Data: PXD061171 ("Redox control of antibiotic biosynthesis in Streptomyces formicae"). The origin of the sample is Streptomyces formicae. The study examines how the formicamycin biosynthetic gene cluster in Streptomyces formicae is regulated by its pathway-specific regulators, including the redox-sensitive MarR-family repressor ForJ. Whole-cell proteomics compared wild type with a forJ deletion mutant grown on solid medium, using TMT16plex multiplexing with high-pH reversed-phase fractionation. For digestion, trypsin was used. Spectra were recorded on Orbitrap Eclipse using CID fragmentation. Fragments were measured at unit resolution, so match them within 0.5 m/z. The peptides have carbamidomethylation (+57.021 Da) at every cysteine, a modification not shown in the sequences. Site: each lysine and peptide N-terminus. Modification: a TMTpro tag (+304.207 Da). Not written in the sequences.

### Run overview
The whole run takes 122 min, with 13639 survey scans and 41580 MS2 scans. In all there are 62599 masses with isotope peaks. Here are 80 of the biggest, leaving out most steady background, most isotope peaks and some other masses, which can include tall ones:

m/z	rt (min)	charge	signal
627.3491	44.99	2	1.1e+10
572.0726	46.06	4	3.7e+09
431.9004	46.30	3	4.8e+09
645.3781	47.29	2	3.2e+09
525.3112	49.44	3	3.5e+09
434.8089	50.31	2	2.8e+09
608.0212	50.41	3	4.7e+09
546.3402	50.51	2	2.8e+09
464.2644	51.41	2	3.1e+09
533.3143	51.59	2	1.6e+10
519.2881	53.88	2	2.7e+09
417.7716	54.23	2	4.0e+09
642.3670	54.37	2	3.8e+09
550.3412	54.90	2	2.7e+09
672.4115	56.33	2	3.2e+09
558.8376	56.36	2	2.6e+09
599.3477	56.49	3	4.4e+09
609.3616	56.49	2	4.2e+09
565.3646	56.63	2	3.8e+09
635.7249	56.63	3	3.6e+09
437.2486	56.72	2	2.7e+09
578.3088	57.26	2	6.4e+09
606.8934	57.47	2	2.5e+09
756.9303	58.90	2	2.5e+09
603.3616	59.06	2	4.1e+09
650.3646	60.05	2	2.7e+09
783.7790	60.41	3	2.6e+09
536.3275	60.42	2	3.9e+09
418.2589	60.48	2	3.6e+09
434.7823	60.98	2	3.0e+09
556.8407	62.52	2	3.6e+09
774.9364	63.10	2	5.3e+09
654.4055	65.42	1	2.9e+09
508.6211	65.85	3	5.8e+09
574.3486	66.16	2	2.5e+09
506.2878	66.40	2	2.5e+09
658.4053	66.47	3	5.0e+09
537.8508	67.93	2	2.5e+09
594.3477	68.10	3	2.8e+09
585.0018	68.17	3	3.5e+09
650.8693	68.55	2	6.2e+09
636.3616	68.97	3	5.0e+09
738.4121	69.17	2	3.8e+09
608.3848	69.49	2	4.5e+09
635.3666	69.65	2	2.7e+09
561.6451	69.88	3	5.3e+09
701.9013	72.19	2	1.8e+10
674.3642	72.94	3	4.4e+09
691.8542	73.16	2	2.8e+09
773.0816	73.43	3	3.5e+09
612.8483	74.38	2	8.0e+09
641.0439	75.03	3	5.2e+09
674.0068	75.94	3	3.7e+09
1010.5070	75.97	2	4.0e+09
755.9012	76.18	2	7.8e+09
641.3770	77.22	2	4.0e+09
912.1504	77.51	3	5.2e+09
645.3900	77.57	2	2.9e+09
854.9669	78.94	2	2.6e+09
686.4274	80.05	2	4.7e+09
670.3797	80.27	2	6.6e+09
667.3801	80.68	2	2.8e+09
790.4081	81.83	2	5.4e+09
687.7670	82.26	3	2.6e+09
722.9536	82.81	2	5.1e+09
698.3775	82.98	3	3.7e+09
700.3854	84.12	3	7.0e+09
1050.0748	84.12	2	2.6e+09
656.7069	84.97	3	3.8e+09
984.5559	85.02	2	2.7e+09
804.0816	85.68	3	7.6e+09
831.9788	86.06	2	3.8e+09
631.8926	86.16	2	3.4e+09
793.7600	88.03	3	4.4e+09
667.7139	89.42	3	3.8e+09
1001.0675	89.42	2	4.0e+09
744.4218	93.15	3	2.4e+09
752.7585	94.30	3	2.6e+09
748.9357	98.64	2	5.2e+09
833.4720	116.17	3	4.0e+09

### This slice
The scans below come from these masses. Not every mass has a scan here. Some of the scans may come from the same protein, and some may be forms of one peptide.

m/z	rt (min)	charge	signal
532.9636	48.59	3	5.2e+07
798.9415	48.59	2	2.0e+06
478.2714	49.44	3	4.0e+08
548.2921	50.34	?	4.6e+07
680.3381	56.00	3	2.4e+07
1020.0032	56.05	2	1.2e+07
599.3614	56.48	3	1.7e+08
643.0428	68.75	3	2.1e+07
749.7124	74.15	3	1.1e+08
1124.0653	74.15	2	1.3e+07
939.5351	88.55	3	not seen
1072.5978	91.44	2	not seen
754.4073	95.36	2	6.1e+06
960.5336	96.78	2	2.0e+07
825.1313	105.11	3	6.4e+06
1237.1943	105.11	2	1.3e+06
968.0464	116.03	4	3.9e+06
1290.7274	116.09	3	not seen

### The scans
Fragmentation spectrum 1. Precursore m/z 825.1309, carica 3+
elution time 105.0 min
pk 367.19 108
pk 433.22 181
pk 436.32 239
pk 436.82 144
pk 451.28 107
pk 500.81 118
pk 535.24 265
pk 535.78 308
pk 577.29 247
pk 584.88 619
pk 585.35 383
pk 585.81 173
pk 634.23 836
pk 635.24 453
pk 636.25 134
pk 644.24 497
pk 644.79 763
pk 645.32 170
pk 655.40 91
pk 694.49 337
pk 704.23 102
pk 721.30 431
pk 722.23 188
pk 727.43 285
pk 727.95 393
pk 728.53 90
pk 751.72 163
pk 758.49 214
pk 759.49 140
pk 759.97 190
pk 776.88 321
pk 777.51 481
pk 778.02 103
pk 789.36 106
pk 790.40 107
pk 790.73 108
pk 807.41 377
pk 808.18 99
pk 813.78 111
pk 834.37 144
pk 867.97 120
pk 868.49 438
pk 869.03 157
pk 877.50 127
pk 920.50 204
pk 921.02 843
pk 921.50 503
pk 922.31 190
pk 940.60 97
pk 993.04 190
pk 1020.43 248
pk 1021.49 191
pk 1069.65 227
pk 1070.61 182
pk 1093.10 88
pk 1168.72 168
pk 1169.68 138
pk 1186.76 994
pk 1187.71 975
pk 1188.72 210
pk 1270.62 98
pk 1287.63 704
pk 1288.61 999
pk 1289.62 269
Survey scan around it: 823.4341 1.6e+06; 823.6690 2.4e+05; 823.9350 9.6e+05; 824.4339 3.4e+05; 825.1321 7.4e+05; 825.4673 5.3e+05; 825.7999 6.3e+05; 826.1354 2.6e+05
ID: LLLNLESVPGIVSLSGSEADR
Est. probability: 90%
Could also be: -
From: Bacterial transcriptional activator domain-containing protein (KY5_4695, A0A291QE28)
Marked peaks: 577.29: y5, 634.23: y6, 721.30: y7, 834.37: y8, 921.50: y9, 1020.43: y10, 1287.63: y13, 644.79: y13++, 758.49: b4, 1186.76: b8, 727.43: b11++, 776.88: b12++, 877.50: b14++, 921.02: b15++, 993.04: b17++, 1093.10: b19++, 704.23: y7-NH3, 1270.62: y13-NH3, 1069.65: b7-H2O, 1168.72: b8-H2O, 635.24: y6 13C, 722.23: y7 13C, 922.31: y9 13C, 1021.49: y10 13C

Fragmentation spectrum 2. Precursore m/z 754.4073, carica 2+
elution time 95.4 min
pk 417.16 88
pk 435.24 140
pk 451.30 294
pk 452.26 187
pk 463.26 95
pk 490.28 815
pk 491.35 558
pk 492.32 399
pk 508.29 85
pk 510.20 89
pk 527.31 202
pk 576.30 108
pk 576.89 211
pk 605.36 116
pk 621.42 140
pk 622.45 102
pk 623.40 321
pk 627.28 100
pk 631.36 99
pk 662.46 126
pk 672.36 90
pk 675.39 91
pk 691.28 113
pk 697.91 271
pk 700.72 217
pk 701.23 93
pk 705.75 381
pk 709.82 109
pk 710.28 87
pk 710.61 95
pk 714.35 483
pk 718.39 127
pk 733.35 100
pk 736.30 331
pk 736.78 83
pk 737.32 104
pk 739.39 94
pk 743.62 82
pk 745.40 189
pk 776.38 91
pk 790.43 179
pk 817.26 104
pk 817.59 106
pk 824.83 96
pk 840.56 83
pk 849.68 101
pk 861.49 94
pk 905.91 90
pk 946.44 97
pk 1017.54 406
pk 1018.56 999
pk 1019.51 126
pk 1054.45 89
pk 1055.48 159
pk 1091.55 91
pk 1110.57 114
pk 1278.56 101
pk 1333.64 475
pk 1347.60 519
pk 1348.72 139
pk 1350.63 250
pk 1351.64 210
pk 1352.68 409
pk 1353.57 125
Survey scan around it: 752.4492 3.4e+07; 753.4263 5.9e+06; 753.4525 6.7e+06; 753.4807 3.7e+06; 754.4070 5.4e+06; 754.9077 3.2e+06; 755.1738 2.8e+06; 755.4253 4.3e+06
ID: WAEVLDSLDR
Est. probability: 99%
Could also be: -
From: NACHT domain-containing protein (KY5_0727, A0A291Q2M8)
Marked peaks: 490.28: y4, 605.36: y5, 718.39: y6, 817.59: y7, 946.44: y8, 1017.54: y9, 691.28: b3, 790.43: b4, 1018.56: b6, 1333.64: b9, 463.26: a1, 745.40: parent-H2O++, 1019.51: b6 13C

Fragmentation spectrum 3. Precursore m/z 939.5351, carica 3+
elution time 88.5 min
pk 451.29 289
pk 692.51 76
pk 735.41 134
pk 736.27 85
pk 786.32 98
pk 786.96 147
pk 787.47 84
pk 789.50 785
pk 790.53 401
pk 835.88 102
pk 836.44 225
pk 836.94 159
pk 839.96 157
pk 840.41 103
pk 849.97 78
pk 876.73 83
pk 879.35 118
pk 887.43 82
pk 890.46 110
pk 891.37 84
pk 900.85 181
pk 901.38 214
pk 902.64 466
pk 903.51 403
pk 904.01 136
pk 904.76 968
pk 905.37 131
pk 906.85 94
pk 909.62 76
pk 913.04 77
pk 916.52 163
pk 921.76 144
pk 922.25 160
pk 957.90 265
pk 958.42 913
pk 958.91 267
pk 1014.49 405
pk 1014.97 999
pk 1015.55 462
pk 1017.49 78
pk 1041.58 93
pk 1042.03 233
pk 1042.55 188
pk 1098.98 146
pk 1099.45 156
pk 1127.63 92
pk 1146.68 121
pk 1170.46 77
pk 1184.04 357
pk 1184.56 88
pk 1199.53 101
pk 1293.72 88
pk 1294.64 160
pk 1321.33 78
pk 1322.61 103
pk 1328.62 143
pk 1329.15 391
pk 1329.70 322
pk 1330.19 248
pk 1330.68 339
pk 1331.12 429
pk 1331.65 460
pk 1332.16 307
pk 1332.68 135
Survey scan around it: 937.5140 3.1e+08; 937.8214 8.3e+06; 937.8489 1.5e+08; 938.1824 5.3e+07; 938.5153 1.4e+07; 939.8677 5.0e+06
ID: DVTDFEQKVEDLPAGIK
Est. probability: 99%
Could also be: -
From: Secreted protein (KY5_3790c, A0A291QB71)
Marked peaks: 451.29: y1, 692.51: y4, 789.50: y5, 902.64: y6, 1017.49: y7, 1146.68: y8, 839.96: y10++, 904.01: y11++, 1042.03: y13++, 1099.45: y14++, 1199.53: y16++, 735.41: b4, 786.32: b8++, 836.44: b9++, 900.85: b10++, 958.42: b11++, 1014.97: b12++, 1184.04: b16++, 790.53: y5 13C

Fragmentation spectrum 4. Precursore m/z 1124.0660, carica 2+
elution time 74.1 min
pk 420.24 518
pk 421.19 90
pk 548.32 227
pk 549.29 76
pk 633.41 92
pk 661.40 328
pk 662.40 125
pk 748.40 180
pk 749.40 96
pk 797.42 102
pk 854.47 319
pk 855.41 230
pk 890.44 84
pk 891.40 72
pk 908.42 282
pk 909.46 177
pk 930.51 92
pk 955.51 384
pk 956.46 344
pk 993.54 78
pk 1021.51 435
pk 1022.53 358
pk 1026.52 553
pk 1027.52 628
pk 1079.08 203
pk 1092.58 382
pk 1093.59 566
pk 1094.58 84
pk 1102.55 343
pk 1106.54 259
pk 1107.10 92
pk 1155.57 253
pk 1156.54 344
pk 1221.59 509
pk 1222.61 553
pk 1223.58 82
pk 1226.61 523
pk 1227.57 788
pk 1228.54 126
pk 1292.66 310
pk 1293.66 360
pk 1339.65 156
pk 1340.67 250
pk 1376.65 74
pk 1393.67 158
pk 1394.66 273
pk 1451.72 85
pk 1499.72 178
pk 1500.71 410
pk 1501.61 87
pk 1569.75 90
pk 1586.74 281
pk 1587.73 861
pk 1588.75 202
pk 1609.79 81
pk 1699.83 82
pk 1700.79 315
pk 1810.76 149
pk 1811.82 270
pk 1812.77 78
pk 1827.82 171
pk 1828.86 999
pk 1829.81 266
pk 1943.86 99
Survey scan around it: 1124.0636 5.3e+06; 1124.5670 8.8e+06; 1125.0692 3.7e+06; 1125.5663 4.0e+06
ID: DQLSCIAEATGGTYTSIR
Est. probability: 99%
Could also be: -
From: Putative secreted protein (KY5_6592c, A0A291QIJ2)
Marked peaks: 797.42: y7, 854.47: y8, 955.51: y9, 1026.52: y10, 1155.57: y11, 1226.61: y12, 1339.65: y13, 1499.72: y14, 1586.74: y15, 1699.83: y16, 1827.82: y17, 420.24: b1, 548.32: b2, 661.40: b3, 748.40: b4, 908.42: b5, 1021.51: b6, 1092.58: b7, 1221.59: b8, 1292.66: b9, 1393.67: b10, 1569.75: y15-NH3, 890.44: b5-H2O, 1376.65: b10-NH3, 633.41: a3, 993.54: a6, 421.19: b1 13C, 549.29: b2 13C, 662.40: b3 13C, 749.40: b4 13C, 909.46: b5 13C, 1022.53: b6 13C

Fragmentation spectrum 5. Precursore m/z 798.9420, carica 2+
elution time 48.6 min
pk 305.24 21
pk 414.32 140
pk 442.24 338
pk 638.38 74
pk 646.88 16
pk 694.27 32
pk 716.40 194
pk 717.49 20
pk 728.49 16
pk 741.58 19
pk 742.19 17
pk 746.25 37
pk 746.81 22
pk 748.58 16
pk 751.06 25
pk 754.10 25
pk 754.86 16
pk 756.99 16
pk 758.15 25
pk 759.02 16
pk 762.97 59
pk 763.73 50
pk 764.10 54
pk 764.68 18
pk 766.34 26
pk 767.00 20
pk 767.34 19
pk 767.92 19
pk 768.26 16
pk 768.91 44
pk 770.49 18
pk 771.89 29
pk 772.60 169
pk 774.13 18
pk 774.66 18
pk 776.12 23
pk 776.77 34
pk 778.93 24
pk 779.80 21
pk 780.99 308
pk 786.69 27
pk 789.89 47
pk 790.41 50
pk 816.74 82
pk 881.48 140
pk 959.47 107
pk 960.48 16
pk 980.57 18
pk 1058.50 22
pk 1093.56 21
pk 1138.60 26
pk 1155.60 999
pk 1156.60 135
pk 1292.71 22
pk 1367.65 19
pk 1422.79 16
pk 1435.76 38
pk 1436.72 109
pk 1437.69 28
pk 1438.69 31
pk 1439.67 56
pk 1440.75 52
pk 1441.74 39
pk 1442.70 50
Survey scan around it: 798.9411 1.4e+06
ID: HPVGADVLNNTR
Est. probability: 99%
Could also be: -
From: Rifampin monooxygenase (KY5_0184, A0A291Q0U3)
Marked peaks: 716.40: y6, 959.47: y9, 1058.50: y10, 1155.60: y11, 442.24: b1, 638.38: b3, 766.34: b5, 881.48: b6, 980.57: b7, 1093.56: b8, 1422.79: b11, 1138.60: y11-NH3, 414.32: a1, 789.89: parent-H2O++, 717.49: y6 13C, 960.48: y9 13C, 1156.60: y11 13C

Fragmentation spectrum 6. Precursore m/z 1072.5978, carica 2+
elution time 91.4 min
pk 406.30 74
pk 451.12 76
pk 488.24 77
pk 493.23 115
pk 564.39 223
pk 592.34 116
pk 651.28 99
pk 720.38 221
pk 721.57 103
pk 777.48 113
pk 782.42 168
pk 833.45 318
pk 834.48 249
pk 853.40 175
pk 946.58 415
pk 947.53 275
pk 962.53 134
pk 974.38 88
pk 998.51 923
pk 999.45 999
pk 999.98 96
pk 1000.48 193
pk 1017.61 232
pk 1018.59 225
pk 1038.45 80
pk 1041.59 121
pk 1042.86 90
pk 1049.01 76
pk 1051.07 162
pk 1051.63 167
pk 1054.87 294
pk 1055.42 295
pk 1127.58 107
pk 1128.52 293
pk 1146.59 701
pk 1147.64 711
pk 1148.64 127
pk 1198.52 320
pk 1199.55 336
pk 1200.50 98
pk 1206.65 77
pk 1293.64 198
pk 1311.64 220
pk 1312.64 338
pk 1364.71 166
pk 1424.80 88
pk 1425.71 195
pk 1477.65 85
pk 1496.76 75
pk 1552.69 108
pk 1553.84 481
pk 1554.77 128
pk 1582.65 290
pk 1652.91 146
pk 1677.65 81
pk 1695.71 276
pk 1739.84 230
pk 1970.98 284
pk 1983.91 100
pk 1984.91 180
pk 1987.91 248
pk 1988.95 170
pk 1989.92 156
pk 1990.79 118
ID: TSVGALLAEPGGAAELLDR
Est. probability: 99%
Could also be: -
From: Molecular chaperone Hsp90 (KY5_3622c, A0A291QA26)
Marked peaks: 451.12: y9++, 998.51: y10, 1127.58: y11, 1198.52: y12, 1311.64: y13, 1424.80: y14, 1552.69: y16, 406.30: b1, 493.23: b2, 592.34: b3, 720.38: b5, 833.45: b6, 946.58: b7, 1017.61: b8, 1146.59: b9, 1293.64: y13-H2O, 999.45: b8-H2O, 1128.52: b9-H2O, 564.39: a3 or y11++, 721.57: b5 13C, 947.53: b7 13C

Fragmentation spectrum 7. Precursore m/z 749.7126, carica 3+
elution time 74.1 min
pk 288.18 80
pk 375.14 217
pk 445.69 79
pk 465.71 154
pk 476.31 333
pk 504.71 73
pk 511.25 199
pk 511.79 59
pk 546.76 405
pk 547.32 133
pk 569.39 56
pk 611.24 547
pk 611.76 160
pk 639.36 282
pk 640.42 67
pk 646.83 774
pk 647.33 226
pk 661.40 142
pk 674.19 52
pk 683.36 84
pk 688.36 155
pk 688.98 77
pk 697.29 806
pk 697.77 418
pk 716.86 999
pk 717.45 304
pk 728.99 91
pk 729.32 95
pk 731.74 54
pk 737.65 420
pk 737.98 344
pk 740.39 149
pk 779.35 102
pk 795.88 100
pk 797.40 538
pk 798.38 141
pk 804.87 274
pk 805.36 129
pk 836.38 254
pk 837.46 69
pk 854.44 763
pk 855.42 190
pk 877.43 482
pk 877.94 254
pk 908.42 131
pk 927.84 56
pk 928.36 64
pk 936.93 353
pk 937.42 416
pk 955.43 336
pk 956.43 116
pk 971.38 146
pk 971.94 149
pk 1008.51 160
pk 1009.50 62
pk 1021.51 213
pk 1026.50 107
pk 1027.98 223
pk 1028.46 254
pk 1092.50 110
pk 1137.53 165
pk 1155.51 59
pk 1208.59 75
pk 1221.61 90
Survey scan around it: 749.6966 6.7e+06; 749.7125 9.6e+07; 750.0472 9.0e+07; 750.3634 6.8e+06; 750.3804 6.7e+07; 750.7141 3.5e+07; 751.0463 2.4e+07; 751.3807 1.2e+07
The same neutral mass as scan 4, in a different charge state and at about the same time. Shared peaks include scan 4's b6, b7, b8, y7, y8, y9, y10 and y11.
ID: DQLSCIAEATGGTYTSIR
Est. probability: 99%
Could also be: -
From: Putative secreted protein (KY5_6592c, A0A291QIJ2)
Marked peaks: 288.18: y2, 375.14: y3, 476.31: y4, 639.36: y5, 740.39: y6, 797.40: y7, 854.44: y8, 955.43: y9, 1026.50: y10, 1155.51: y11, 661.40: b3, 908.42: b5, 1021.51: b6, 511.25: b6++, 1092.50: b7, 1221.61: b8, 646.83: b9++, 697.29: b10++, 804.87: b13++, 937.42: b15++, 779.35: y7-H2O, 836.38: y8-H2O, 1008.51: y10-H2O, 504.71: y10-H2O++, 1137.53: y11-H2O, 569.39: y11-H2O++, 1208.59: y12-H2O, 688.36: b10-H2O++, 716.86: b11-H2O++, 795.88: b13-H2O++, 877.43: b14-H2O++, 927.84: b15-H2O++, 1027.98: b17-H2O++, 640.42: y5 13C, 798.38: y7 13C, 855.42: y8 13C, 956.43: y9 13C

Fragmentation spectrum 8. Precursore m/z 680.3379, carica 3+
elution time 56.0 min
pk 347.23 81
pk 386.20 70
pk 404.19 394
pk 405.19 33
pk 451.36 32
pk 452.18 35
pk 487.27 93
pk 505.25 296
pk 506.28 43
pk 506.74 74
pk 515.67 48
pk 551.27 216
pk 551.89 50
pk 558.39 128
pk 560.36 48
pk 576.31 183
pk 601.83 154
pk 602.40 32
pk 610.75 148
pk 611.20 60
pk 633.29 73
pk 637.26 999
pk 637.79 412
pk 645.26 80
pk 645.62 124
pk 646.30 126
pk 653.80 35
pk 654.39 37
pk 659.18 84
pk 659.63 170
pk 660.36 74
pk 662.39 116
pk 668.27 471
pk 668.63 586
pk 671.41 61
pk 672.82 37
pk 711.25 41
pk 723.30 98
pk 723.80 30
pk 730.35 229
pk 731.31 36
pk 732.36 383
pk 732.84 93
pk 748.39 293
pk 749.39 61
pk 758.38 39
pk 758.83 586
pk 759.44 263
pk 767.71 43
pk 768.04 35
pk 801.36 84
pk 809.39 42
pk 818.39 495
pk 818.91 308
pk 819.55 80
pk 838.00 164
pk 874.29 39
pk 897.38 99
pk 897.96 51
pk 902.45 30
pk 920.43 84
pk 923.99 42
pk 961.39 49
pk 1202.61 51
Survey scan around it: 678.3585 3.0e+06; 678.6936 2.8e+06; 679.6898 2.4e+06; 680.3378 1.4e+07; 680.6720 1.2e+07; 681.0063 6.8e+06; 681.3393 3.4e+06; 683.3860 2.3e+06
ID: FSGDYSSATAATATGTAR
Est. probability: 99%
Could also be: -
From: Secreted protein (KY5_3790c, A0A291QB71)
Marked peaks: 347.23: y3, 404.19: y4, 505.25: y5, 576.31: y6, 748.39: y8, 920.43: y10, 711.25: b4, 874.29: b5, 961.39: b6, 610.75: b9++, 646.30: b10++, 732.36: b12++, 768.04: b13++, 818.39: b14++, 897.38: b16++, 386.20: y4-H2O, 558.39: y6-H2O, 730.35: y8-H2O, 801.36: y9-H2O, 1202.61: b9-H2O, 601.83: b9-H2O++, 637.26: b10-H2O++, 672.82: b11-H2O++, 723.30: b12-H2O++, 758.83: b13-H2O++, 809.39: b14-H2O++, 838.00: b15-H2O++, 487.27: y5-H2O or y11-H2O++, 405.19: y4 13C, 506.28: y5 13C, 749.39: y8 13C

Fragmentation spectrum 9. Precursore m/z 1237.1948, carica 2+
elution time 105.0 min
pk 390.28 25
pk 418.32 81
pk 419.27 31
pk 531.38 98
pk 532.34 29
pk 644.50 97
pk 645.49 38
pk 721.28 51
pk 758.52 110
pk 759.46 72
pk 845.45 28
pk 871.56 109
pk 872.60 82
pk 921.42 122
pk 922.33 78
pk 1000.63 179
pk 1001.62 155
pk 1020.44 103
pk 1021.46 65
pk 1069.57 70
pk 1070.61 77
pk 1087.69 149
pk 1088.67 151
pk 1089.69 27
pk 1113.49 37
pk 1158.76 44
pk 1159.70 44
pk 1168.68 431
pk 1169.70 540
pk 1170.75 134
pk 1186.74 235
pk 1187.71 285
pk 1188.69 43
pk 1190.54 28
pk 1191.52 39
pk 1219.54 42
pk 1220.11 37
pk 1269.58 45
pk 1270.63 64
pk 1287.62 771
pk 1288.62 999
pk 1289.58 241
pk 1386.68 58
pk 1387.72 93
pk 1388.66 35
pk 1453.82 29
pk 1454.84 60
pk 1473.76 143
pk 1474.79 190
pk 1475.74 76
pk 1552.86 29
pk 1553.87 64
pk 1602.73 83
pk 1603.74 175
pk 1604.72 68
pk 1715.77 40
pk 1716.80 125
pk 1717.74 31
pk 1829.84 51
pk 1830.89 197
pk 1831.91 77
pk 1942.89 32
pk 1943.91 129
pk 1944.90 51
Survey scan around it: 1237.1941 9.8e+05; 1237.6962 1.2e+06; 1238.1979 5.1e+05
Same neutral mass as scan 1, in a different charge state and at about the same time. The peaks in common include that scan's b4, b8, y7, y9, y10 and y13.
ID: LLLNLESVPGIVSLSGSEADR
Est. probability: 99%
Could also be: -
From: Bacterial transcriptional activator domain-containing protein (KY5_4695, A0A291QE28)
Marked peaks: 721.28: y7, 921.42: y9, 1020.44: y10, 1190.54: y12, 1287.62: y13, 1386.68: y14, 1473.76: y15, 1602.73: y16, 1715.77: y17, 1829.84: y18, 1942.89: y19, 418.32: b1, 531.38: b2, 644.50: b3, 758.52: b4, 871.56: b5, 1000.63: b6, 1087.69: b7, 1186.74: b8, 1453.82: b11, 1552.86: b12, 1269.58: y13-H2O, 1270.63: y13-NH3, 1069.57: b7-H2O, 1070.61: b7-NH3, 1168.68: b8-H2O, 1169.70: b8-NH3, 390.28: a1, 1158.76: a8, 419.27: b1 13C, 532.34: b2 13C, 645.49: b3 13C, 922.33: y9 13C, 1021.46: y10 13C, 1170.75: b8-NH3 13C

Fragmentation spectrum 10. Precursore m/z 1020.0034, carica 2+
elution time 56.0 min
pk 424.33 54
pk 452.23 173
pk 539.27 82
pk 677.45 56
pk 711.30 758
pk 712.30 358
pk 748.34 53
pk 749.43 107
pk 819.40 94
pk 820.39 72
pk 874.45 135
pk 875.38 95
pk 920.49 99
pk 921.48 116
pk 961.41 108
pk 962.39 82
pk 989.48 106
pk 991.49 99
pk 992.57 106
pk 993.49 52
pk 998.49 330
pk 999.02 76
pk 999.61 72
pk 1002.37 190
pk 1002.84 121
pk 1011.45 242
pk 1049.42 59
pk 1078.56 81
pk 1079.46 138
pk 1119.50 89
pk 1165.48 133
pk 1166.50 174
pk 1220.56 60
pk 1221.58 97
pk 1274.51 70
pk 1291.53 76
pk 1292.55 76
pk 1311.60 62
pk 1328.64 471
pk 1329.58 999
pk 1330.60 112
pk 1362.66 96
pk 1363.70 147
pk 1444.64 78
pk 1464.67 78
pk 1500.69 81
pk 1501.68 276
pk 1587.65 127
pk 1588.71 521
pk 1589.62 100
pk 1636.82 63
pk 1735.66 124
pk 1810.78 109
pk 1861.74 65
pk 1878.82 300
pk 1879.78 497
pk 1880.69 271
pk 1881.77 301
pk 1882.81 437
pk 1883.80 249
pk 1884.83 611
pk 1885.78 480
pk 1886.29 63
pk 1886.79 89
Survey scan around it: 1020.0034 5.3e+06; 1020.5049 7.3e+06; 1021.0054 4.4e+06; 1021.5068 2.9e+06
The same neutral mass as scan 8, at another charge and at about the same time. Shared peaks include scan 8's b4, b5, b6, y8 and y10.
ID: FSGDYSSATAATATGTAR
Est. probability: 99%
Could also be: -
From: Secreted protein (KY5_3790c, A0A291QB71)
Marked peaks: 677.45: y7, 748.34: y8, 819.40: y9, 920.49: y10, 991.49: y11, 1078.56: y12, 1165.48: y13, 1328.64: y14, 1500.69: y16, 1587.65: y17, 452.23: b1, 539.27: b2, 711.30: b4, 874.45: b5, 961.41: b6, 1119.50: b8, 1220.56: b9, 1291.53: b10, 1362.66: b11, 1311.60: y14-NH3, 1274.51: b10-NH3, 424.33: a1, 712.30: b4 13C, 875.38: b5 13C, 962.39: b6 13C, 1292.55: b10 13C

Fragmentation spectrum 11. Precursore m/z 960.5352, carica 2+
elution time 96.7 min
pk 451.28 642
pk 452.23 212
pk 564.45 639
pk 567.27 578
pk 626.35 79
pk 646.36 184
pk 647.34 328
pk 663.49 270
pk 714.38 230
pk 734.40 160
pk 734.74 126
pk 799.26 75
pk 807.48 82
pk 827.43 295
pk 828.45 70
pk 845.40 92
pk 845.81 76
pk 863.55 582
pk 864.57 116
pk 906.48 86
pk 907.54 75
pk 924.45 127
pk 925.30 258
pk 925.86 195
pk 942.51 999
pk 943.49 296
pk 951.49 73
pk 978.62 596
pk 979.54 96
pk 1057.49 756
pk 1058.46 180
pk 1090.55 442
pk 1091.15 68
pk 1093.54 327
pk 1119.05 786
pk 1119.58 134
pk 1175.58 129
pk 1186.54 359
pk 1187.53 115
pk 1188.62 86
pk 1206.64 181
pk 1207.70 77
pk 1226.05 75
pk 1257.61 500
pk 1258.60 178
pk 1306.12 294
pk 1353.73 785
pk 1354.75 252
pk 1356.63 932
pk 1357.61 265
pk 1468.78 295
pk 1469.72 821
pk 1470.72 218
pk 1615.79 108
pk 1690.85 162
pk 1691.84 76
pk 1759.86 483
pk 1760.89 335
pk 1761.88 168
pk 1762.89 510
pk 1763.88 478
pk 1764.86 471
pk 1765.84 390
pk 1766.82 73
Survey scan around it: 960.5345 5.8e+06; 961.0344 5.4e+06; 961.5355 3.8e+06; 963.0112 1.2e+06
ID: FDFLDDEAVLK
Est. probability: 99%
Could also be: -
From: Putative integral membrane protein (KY5_4657c, A0A291QE11)
Marked peaks: 451.28: y1, 564.45: y2, 663.49: y3, 734.40: y4, 863.55: y5, 978.62: y6, 1093.54: y7, 1206.64: y8, 1353.73: y9, 1468.78: y10, 452.23: b1, 567.27: b2, 714.38: b3, 827.43: b4, 942.51: b5, 1057.49: b6, 1186.54: b7, 1257.61: b8, 1356.63: b9, 1469.72: b10, 646.36: y3-NH3, 924.45: b5-H2O, 951.49: parent-H2O++, 828.45: b4 13C, 864.57: y5 13C, 943.49: b5 13C, 979.54: y6 13C, 1058.46: b6 13C, 1187.53: b7 13C, 1207.70: y8 13C, 1258.60: b8 13C, 1354.75: y9 13C, 1357.61: b9 13C, 1470.72: b10 13C

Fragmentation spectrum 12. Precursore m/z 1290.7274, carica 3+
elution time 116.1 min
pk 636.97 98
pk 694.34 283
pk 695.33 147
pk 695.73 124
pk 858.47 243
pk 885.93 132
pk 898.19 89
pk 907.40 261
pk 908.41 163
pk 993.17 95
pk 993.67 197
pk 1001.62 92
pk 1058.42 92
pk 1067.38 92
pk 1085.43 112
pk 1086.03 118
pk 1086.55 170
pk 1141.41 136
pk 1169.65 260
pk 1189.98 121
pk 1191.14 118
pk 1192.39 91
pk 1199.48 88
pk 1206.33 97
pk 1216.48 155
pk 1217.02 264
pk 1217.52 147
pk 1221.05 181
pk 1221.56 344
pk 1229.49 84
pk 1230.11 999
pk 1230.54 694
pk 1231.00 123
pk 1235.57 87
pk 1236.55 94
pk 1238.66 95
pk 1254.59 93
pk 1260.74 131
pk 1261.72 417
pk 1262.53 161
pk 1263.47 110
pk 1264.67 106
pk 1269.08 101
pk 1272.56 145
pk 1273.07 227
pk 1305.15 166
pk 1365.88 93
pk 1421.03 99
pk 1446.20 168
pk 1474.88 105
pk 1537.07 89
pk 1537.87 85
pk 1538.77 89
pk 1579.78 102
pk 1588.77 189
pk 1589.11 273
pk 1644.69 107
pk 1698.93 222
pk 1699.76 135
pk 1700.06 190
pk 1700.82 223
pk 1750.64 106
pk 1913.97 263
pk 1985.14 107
ID: AVVDGEVVVVDAADAVVADAPDLLPLAEGVPLLPVR isolated at M+2
Est. probability: 60%
Could also be: -
From: Molecular chaperone Hsp90 (KY5_3622c, A0A291QA26), if the peptide is right
Marked peaks: 694.34: y6, 1260.74: y12, 1698.93: y16, 1206.33: y24++, 1086.03: b20++, 1305.15: b24++, 1538.77: b29++, 695.33: y6 13C, 1699.76: y16 13C

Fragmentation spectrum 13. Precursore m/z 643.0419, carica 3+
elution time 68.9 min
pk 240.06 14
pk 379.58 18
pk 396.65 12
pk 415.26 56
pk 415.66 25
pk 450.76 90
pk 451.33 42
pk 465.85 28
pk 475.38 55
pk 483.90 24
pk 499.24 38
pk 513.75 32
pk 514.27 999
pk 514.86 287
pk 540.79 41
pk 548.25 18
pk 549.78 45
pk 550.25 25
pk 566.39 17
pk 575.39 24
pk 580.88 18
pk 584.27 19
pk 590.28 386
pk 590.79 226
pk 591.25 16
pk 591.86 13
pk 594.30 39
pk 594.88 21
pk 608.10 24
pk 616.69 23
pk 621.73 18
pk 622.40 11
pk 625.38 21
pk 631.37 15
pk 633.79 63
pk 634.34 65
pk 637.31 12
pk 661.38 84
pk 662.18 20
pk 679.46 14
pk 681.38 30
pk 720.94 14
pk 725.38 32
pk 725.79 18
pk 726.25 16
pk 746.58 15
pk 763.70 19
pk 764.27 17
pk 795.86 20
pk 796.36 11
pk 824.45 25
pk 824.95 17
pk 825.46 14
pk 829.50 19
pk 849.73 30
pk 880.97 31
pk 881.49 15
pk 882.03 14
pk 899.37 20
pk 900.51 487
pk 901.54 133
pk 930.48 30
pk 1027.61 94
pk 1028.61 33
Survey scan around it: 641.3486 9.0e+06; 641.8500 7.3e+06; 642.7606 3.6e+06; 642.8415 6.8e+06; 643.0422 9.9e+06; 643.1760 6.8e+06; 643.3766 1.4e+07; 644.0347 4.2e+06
ID: DAGLPAAPPPGLDK
Est. probability: 99%
Could also be: -
From: LrgA-associated membrane protein LrgB (KY5_2451c, A0A291Q6Y1)
Marked peaks: 451.33: y1, 930.48: y6, 465.85: y6++, 1027.61: y7, 514.27: y7++, 549.78: y8++, 633.79: y10++, 661.38: b4, 900.51: b7, 450.76: b7++, 499.24: b8++, 540.79: y8-H2O++, 901.54: b7 13C, 1028.61: y7 13C

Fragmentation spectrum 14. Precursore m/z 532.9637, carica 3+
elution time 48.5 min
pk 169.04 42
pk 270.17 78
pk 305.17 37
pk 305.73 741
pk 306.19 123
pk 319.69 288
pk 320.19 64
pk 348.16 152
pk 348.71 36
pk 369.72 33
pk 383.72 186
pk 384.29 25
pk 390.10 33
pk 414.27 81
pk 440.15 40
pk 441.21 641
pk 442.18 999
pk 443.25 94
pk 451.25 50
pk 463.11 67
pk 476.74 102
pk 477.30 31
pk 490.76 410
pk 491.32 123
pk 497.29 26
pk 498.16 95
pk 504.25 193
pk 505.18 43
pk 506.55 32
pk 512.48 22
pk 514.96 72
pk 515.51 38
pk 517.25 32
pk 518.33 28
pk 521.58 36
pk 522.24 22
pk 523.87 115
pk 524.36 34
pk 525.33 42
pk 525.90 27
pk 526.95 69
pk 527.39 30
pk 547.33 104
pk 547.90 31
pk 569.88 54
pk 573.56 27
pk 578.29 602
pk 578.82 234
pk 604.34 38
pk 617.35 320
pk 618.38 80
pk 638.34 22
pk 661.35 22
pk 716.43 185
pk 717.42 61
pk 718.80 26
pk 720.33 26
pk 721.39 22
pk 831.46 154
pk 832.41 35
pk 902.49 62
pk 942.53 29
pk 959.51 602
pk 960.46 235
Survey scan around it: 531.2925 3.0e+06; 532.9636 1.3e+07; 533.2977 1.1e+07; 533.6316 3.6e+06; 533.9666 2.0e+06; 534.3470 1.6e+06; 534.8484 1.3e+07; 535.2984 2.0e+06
The same neutral mass as scan 5, at another charge and at about the same time. Shared peaks include that scan's b1, b3, y6 and y9.
ID: HPVGADVLNNTR
Est. probability: 99%
Could also be: -
From: Rifampin monooxygenase (KY5_0184, A0A291Q0U3)
Marked peaks: 504.25: y4, 617.35: y5, 716.43: y6, 831.46: y7, 902.49: y8, 959.51: y9, 578.29: y11++, 442.18: b1, 270.17: b2++, 638.34: b3, 319.69: b3++, 348.16: b4++, 383.72: b5++, 441.21: b6++, 490.76: b7++, 547.33: b8++, 604.34: b9++, 661.35: b10++, 414.27: a1, 443.25: b1 13C, 505.18: y4 13C, 618.38: y5 13C, 717.42: y6 13C, 832.41: y7 13C, 960.46: y9 13C

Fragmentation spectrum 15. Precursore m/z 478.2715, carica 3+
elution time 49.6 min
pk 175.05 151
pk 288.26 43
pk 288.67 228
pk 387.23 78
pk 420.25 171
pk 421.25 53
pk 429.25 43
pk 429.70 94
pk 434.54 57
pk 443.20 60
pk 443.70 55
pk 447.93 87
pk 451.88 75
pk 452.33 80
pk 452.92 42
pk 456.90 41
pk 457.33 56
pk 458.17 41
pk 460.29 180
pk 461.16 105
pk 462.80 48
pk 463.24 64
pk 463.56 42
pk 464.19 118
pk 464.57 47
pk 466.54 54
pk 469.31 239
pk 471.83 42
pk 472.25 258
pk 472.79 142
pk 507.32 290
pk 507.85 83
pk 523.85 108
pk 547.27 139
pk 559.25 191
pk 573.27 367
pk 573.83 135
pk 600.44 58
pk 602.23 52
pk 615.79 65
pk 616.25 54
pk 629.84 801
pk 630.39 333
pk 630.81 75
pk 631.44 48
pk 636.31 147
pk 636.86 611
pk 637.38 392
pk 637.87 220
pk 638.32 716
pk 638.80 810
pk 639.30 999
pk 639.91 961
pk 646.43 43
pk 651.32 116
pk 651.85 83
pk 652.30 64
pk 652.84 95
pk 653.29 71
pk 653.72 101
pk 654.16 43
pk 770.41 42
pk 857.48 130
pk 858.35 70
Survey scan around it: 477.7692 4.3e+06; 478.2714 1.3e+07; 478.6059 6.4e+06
ID: DRPNVCVLR
Est. probability: 99%
Could also be: -
From: Aromatic amino acid aminotransferase (pat, A0A291QBL9)
Marked peaks: 175.05: y1, 288.26: y2, 387.23: y3, 547.27: y4, 646.43: y5, 857.48: y7, 429.70: y7++, 507.32: y8++, 420.25: b1, 288.67: b2++, 443.70: b5++, 523.85: b6++, 573.27: b7++, 629.84: b8++, 559.25: b2-NH3, 770.41: b4-NH3, 472.25: parent-H2O+++, 421.25: b1 13C, 858.35: y7 13C

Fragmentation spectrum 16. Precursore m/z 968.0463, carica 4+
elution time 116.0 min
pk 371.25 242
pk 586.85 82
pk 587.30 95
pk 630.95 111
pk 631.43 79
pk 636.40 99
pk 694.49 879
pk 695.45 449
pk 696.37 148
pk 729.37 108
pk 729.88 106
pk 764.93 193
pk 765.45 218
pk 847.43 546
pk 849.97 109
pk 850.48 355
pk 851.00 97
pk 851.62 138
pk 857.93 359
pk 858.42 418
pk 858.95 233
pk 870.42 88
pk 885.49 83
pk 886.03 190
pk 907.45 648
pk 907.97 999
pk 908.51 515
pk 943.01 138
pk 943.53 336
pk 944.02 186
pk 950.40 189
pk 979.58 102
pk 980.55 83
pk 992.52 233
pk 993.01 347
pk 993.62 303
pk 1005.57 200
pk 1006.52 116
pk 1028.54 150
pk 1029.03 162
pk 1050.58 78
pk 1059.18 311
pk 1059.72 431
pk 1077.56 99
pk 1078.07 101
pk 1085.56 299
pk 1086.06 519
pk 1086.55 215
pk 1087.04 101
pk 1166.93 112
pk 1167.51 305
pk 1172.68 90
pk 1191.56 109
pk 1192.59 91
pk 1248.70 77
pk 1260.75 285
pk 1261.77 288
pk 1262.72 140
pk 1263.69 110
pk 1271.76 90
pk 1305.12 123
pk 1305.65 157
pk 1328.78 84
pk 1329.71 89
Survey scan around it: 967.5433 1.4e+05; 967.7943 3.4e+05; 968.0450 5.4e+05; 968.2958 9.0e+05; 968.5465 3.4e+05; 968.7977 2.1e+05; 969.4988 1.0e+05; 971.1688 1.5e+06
ID: AVVDGEVVVVDAADAVVADAPDLLPLAEGVPLLPVR isolated at M+1
Est. probability: 90%
Could also be: -
From: Molecular chaperone Hsp90 (KY5_3622c, A0A291QA26)
Marked peaks: 371.25: y3, 694.49: y6, 850.48: y8, 979.58: y9, 1050.58: y10, 1260.75: y12, 630.95: y12++, 849.97: y16++, 885.49: y17++, 943.53: y18++, 1028.54: y20++, 1078.07: y21++, 1172.68: b9, 1271.76: b10, 993.01: b18++, 1086.06: b20++, 1191.56: b22++, 1305.12: b24++, 695.45: y6 13C

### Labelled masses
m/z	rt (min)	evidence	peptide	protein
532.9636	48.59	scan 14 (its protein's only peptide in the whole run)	HPVGADVLNNTR	Rifampin monooxygenase (A0A291Q0U3) (rests on one peptide)
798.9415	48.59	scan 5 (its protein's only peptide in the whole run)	HPVGADVLNNTR	Rifampin monooxygenase (A0A291Q0U3) (rests on one peptide)
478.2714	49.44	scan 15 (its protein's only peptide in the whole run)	DRPNVCVLR	pat (rests on one peptide)
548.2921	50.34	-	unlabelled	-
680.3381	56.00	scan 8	FSGDYSSATAATATGTAR	Secreted protein (A0A291QB71)
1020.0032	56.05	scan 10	FSGDYSSATAATATGTAR	Secreted protein (A0A291QB71)
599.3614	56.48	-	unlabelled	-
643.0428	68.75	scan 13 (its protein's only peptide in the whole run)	DAGLPAAPPPGLDK	LrgA-associated membrane protein LrgB (A0A291Q6Y1) (rests on one peptide)
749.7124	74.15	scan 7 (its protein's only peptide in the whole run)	DQLSCIAEATGGTYTSIR	Putative secreted protein (A0A291QIJ2) (rests on one peptide)
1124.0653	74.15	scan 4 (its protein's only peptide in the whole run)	DQLSCIAEATGGTYTSIR	Putative secreted protein (A0A291QIJ2) (rests on one peptide)
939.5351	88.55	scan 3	DVTDFEQKVEDLPAGIK	Secreted protein (A0A291QB71)
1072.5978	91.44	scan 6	TSVGALLAEPGGAAELLDR	Molecular chaperone Hsp90 (A0A291QA26)
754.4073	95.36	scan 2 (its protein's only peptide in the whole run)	WAEVLDSLDR	NACHT domain-containing protein (A0A291Q2M8) (rests on one peptide)
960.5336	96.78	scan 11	FDFLDDEAVLK	Putative integral membrane protein (A0A291QE11)
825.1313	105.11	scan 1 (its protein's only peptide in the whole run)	LLLNLESVPGIVSLSGSEADR	Bacterial transcriptional activator domain-containing protein (A0A291QE28) (rests on one peptide)
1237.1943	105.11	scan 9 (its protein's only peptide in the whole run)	LLLNLESVPGIVSLSGSEADR	Bacterial transcriptional activator domain-containing protein (A0A291QE28) (rests on one peptide)
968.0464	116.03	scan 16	AVVDGEVVVVDAADAVVADAPDLLPLAEGVPLLPVR isolated at M+1	Molecular chaperone Hsp90 (A0A291QA26)
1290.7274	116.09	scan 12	AVVDGEVVVVDAADAVVADAPDLLPLAEGVPLLPVR isolated at M+2 (uncertain)	Molecular chaperone Hsp90 (A0A291QA26), if the peptide is right

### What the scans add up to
- Scans 3, 8 and 10: 2 peptides of Secreted protein (KY5_3790c, A0A291QB71). These scans cover residues 100-117 and 210-226 of its 250 residues.
- Scans 6 and 16: 2 peptides of Molecular chaperone Hsp90 (KY5_3622c, A0A291QA26). These scans cover residues 864-882 and 918-953 of its 1070 residues. Scan 12 may belong here too.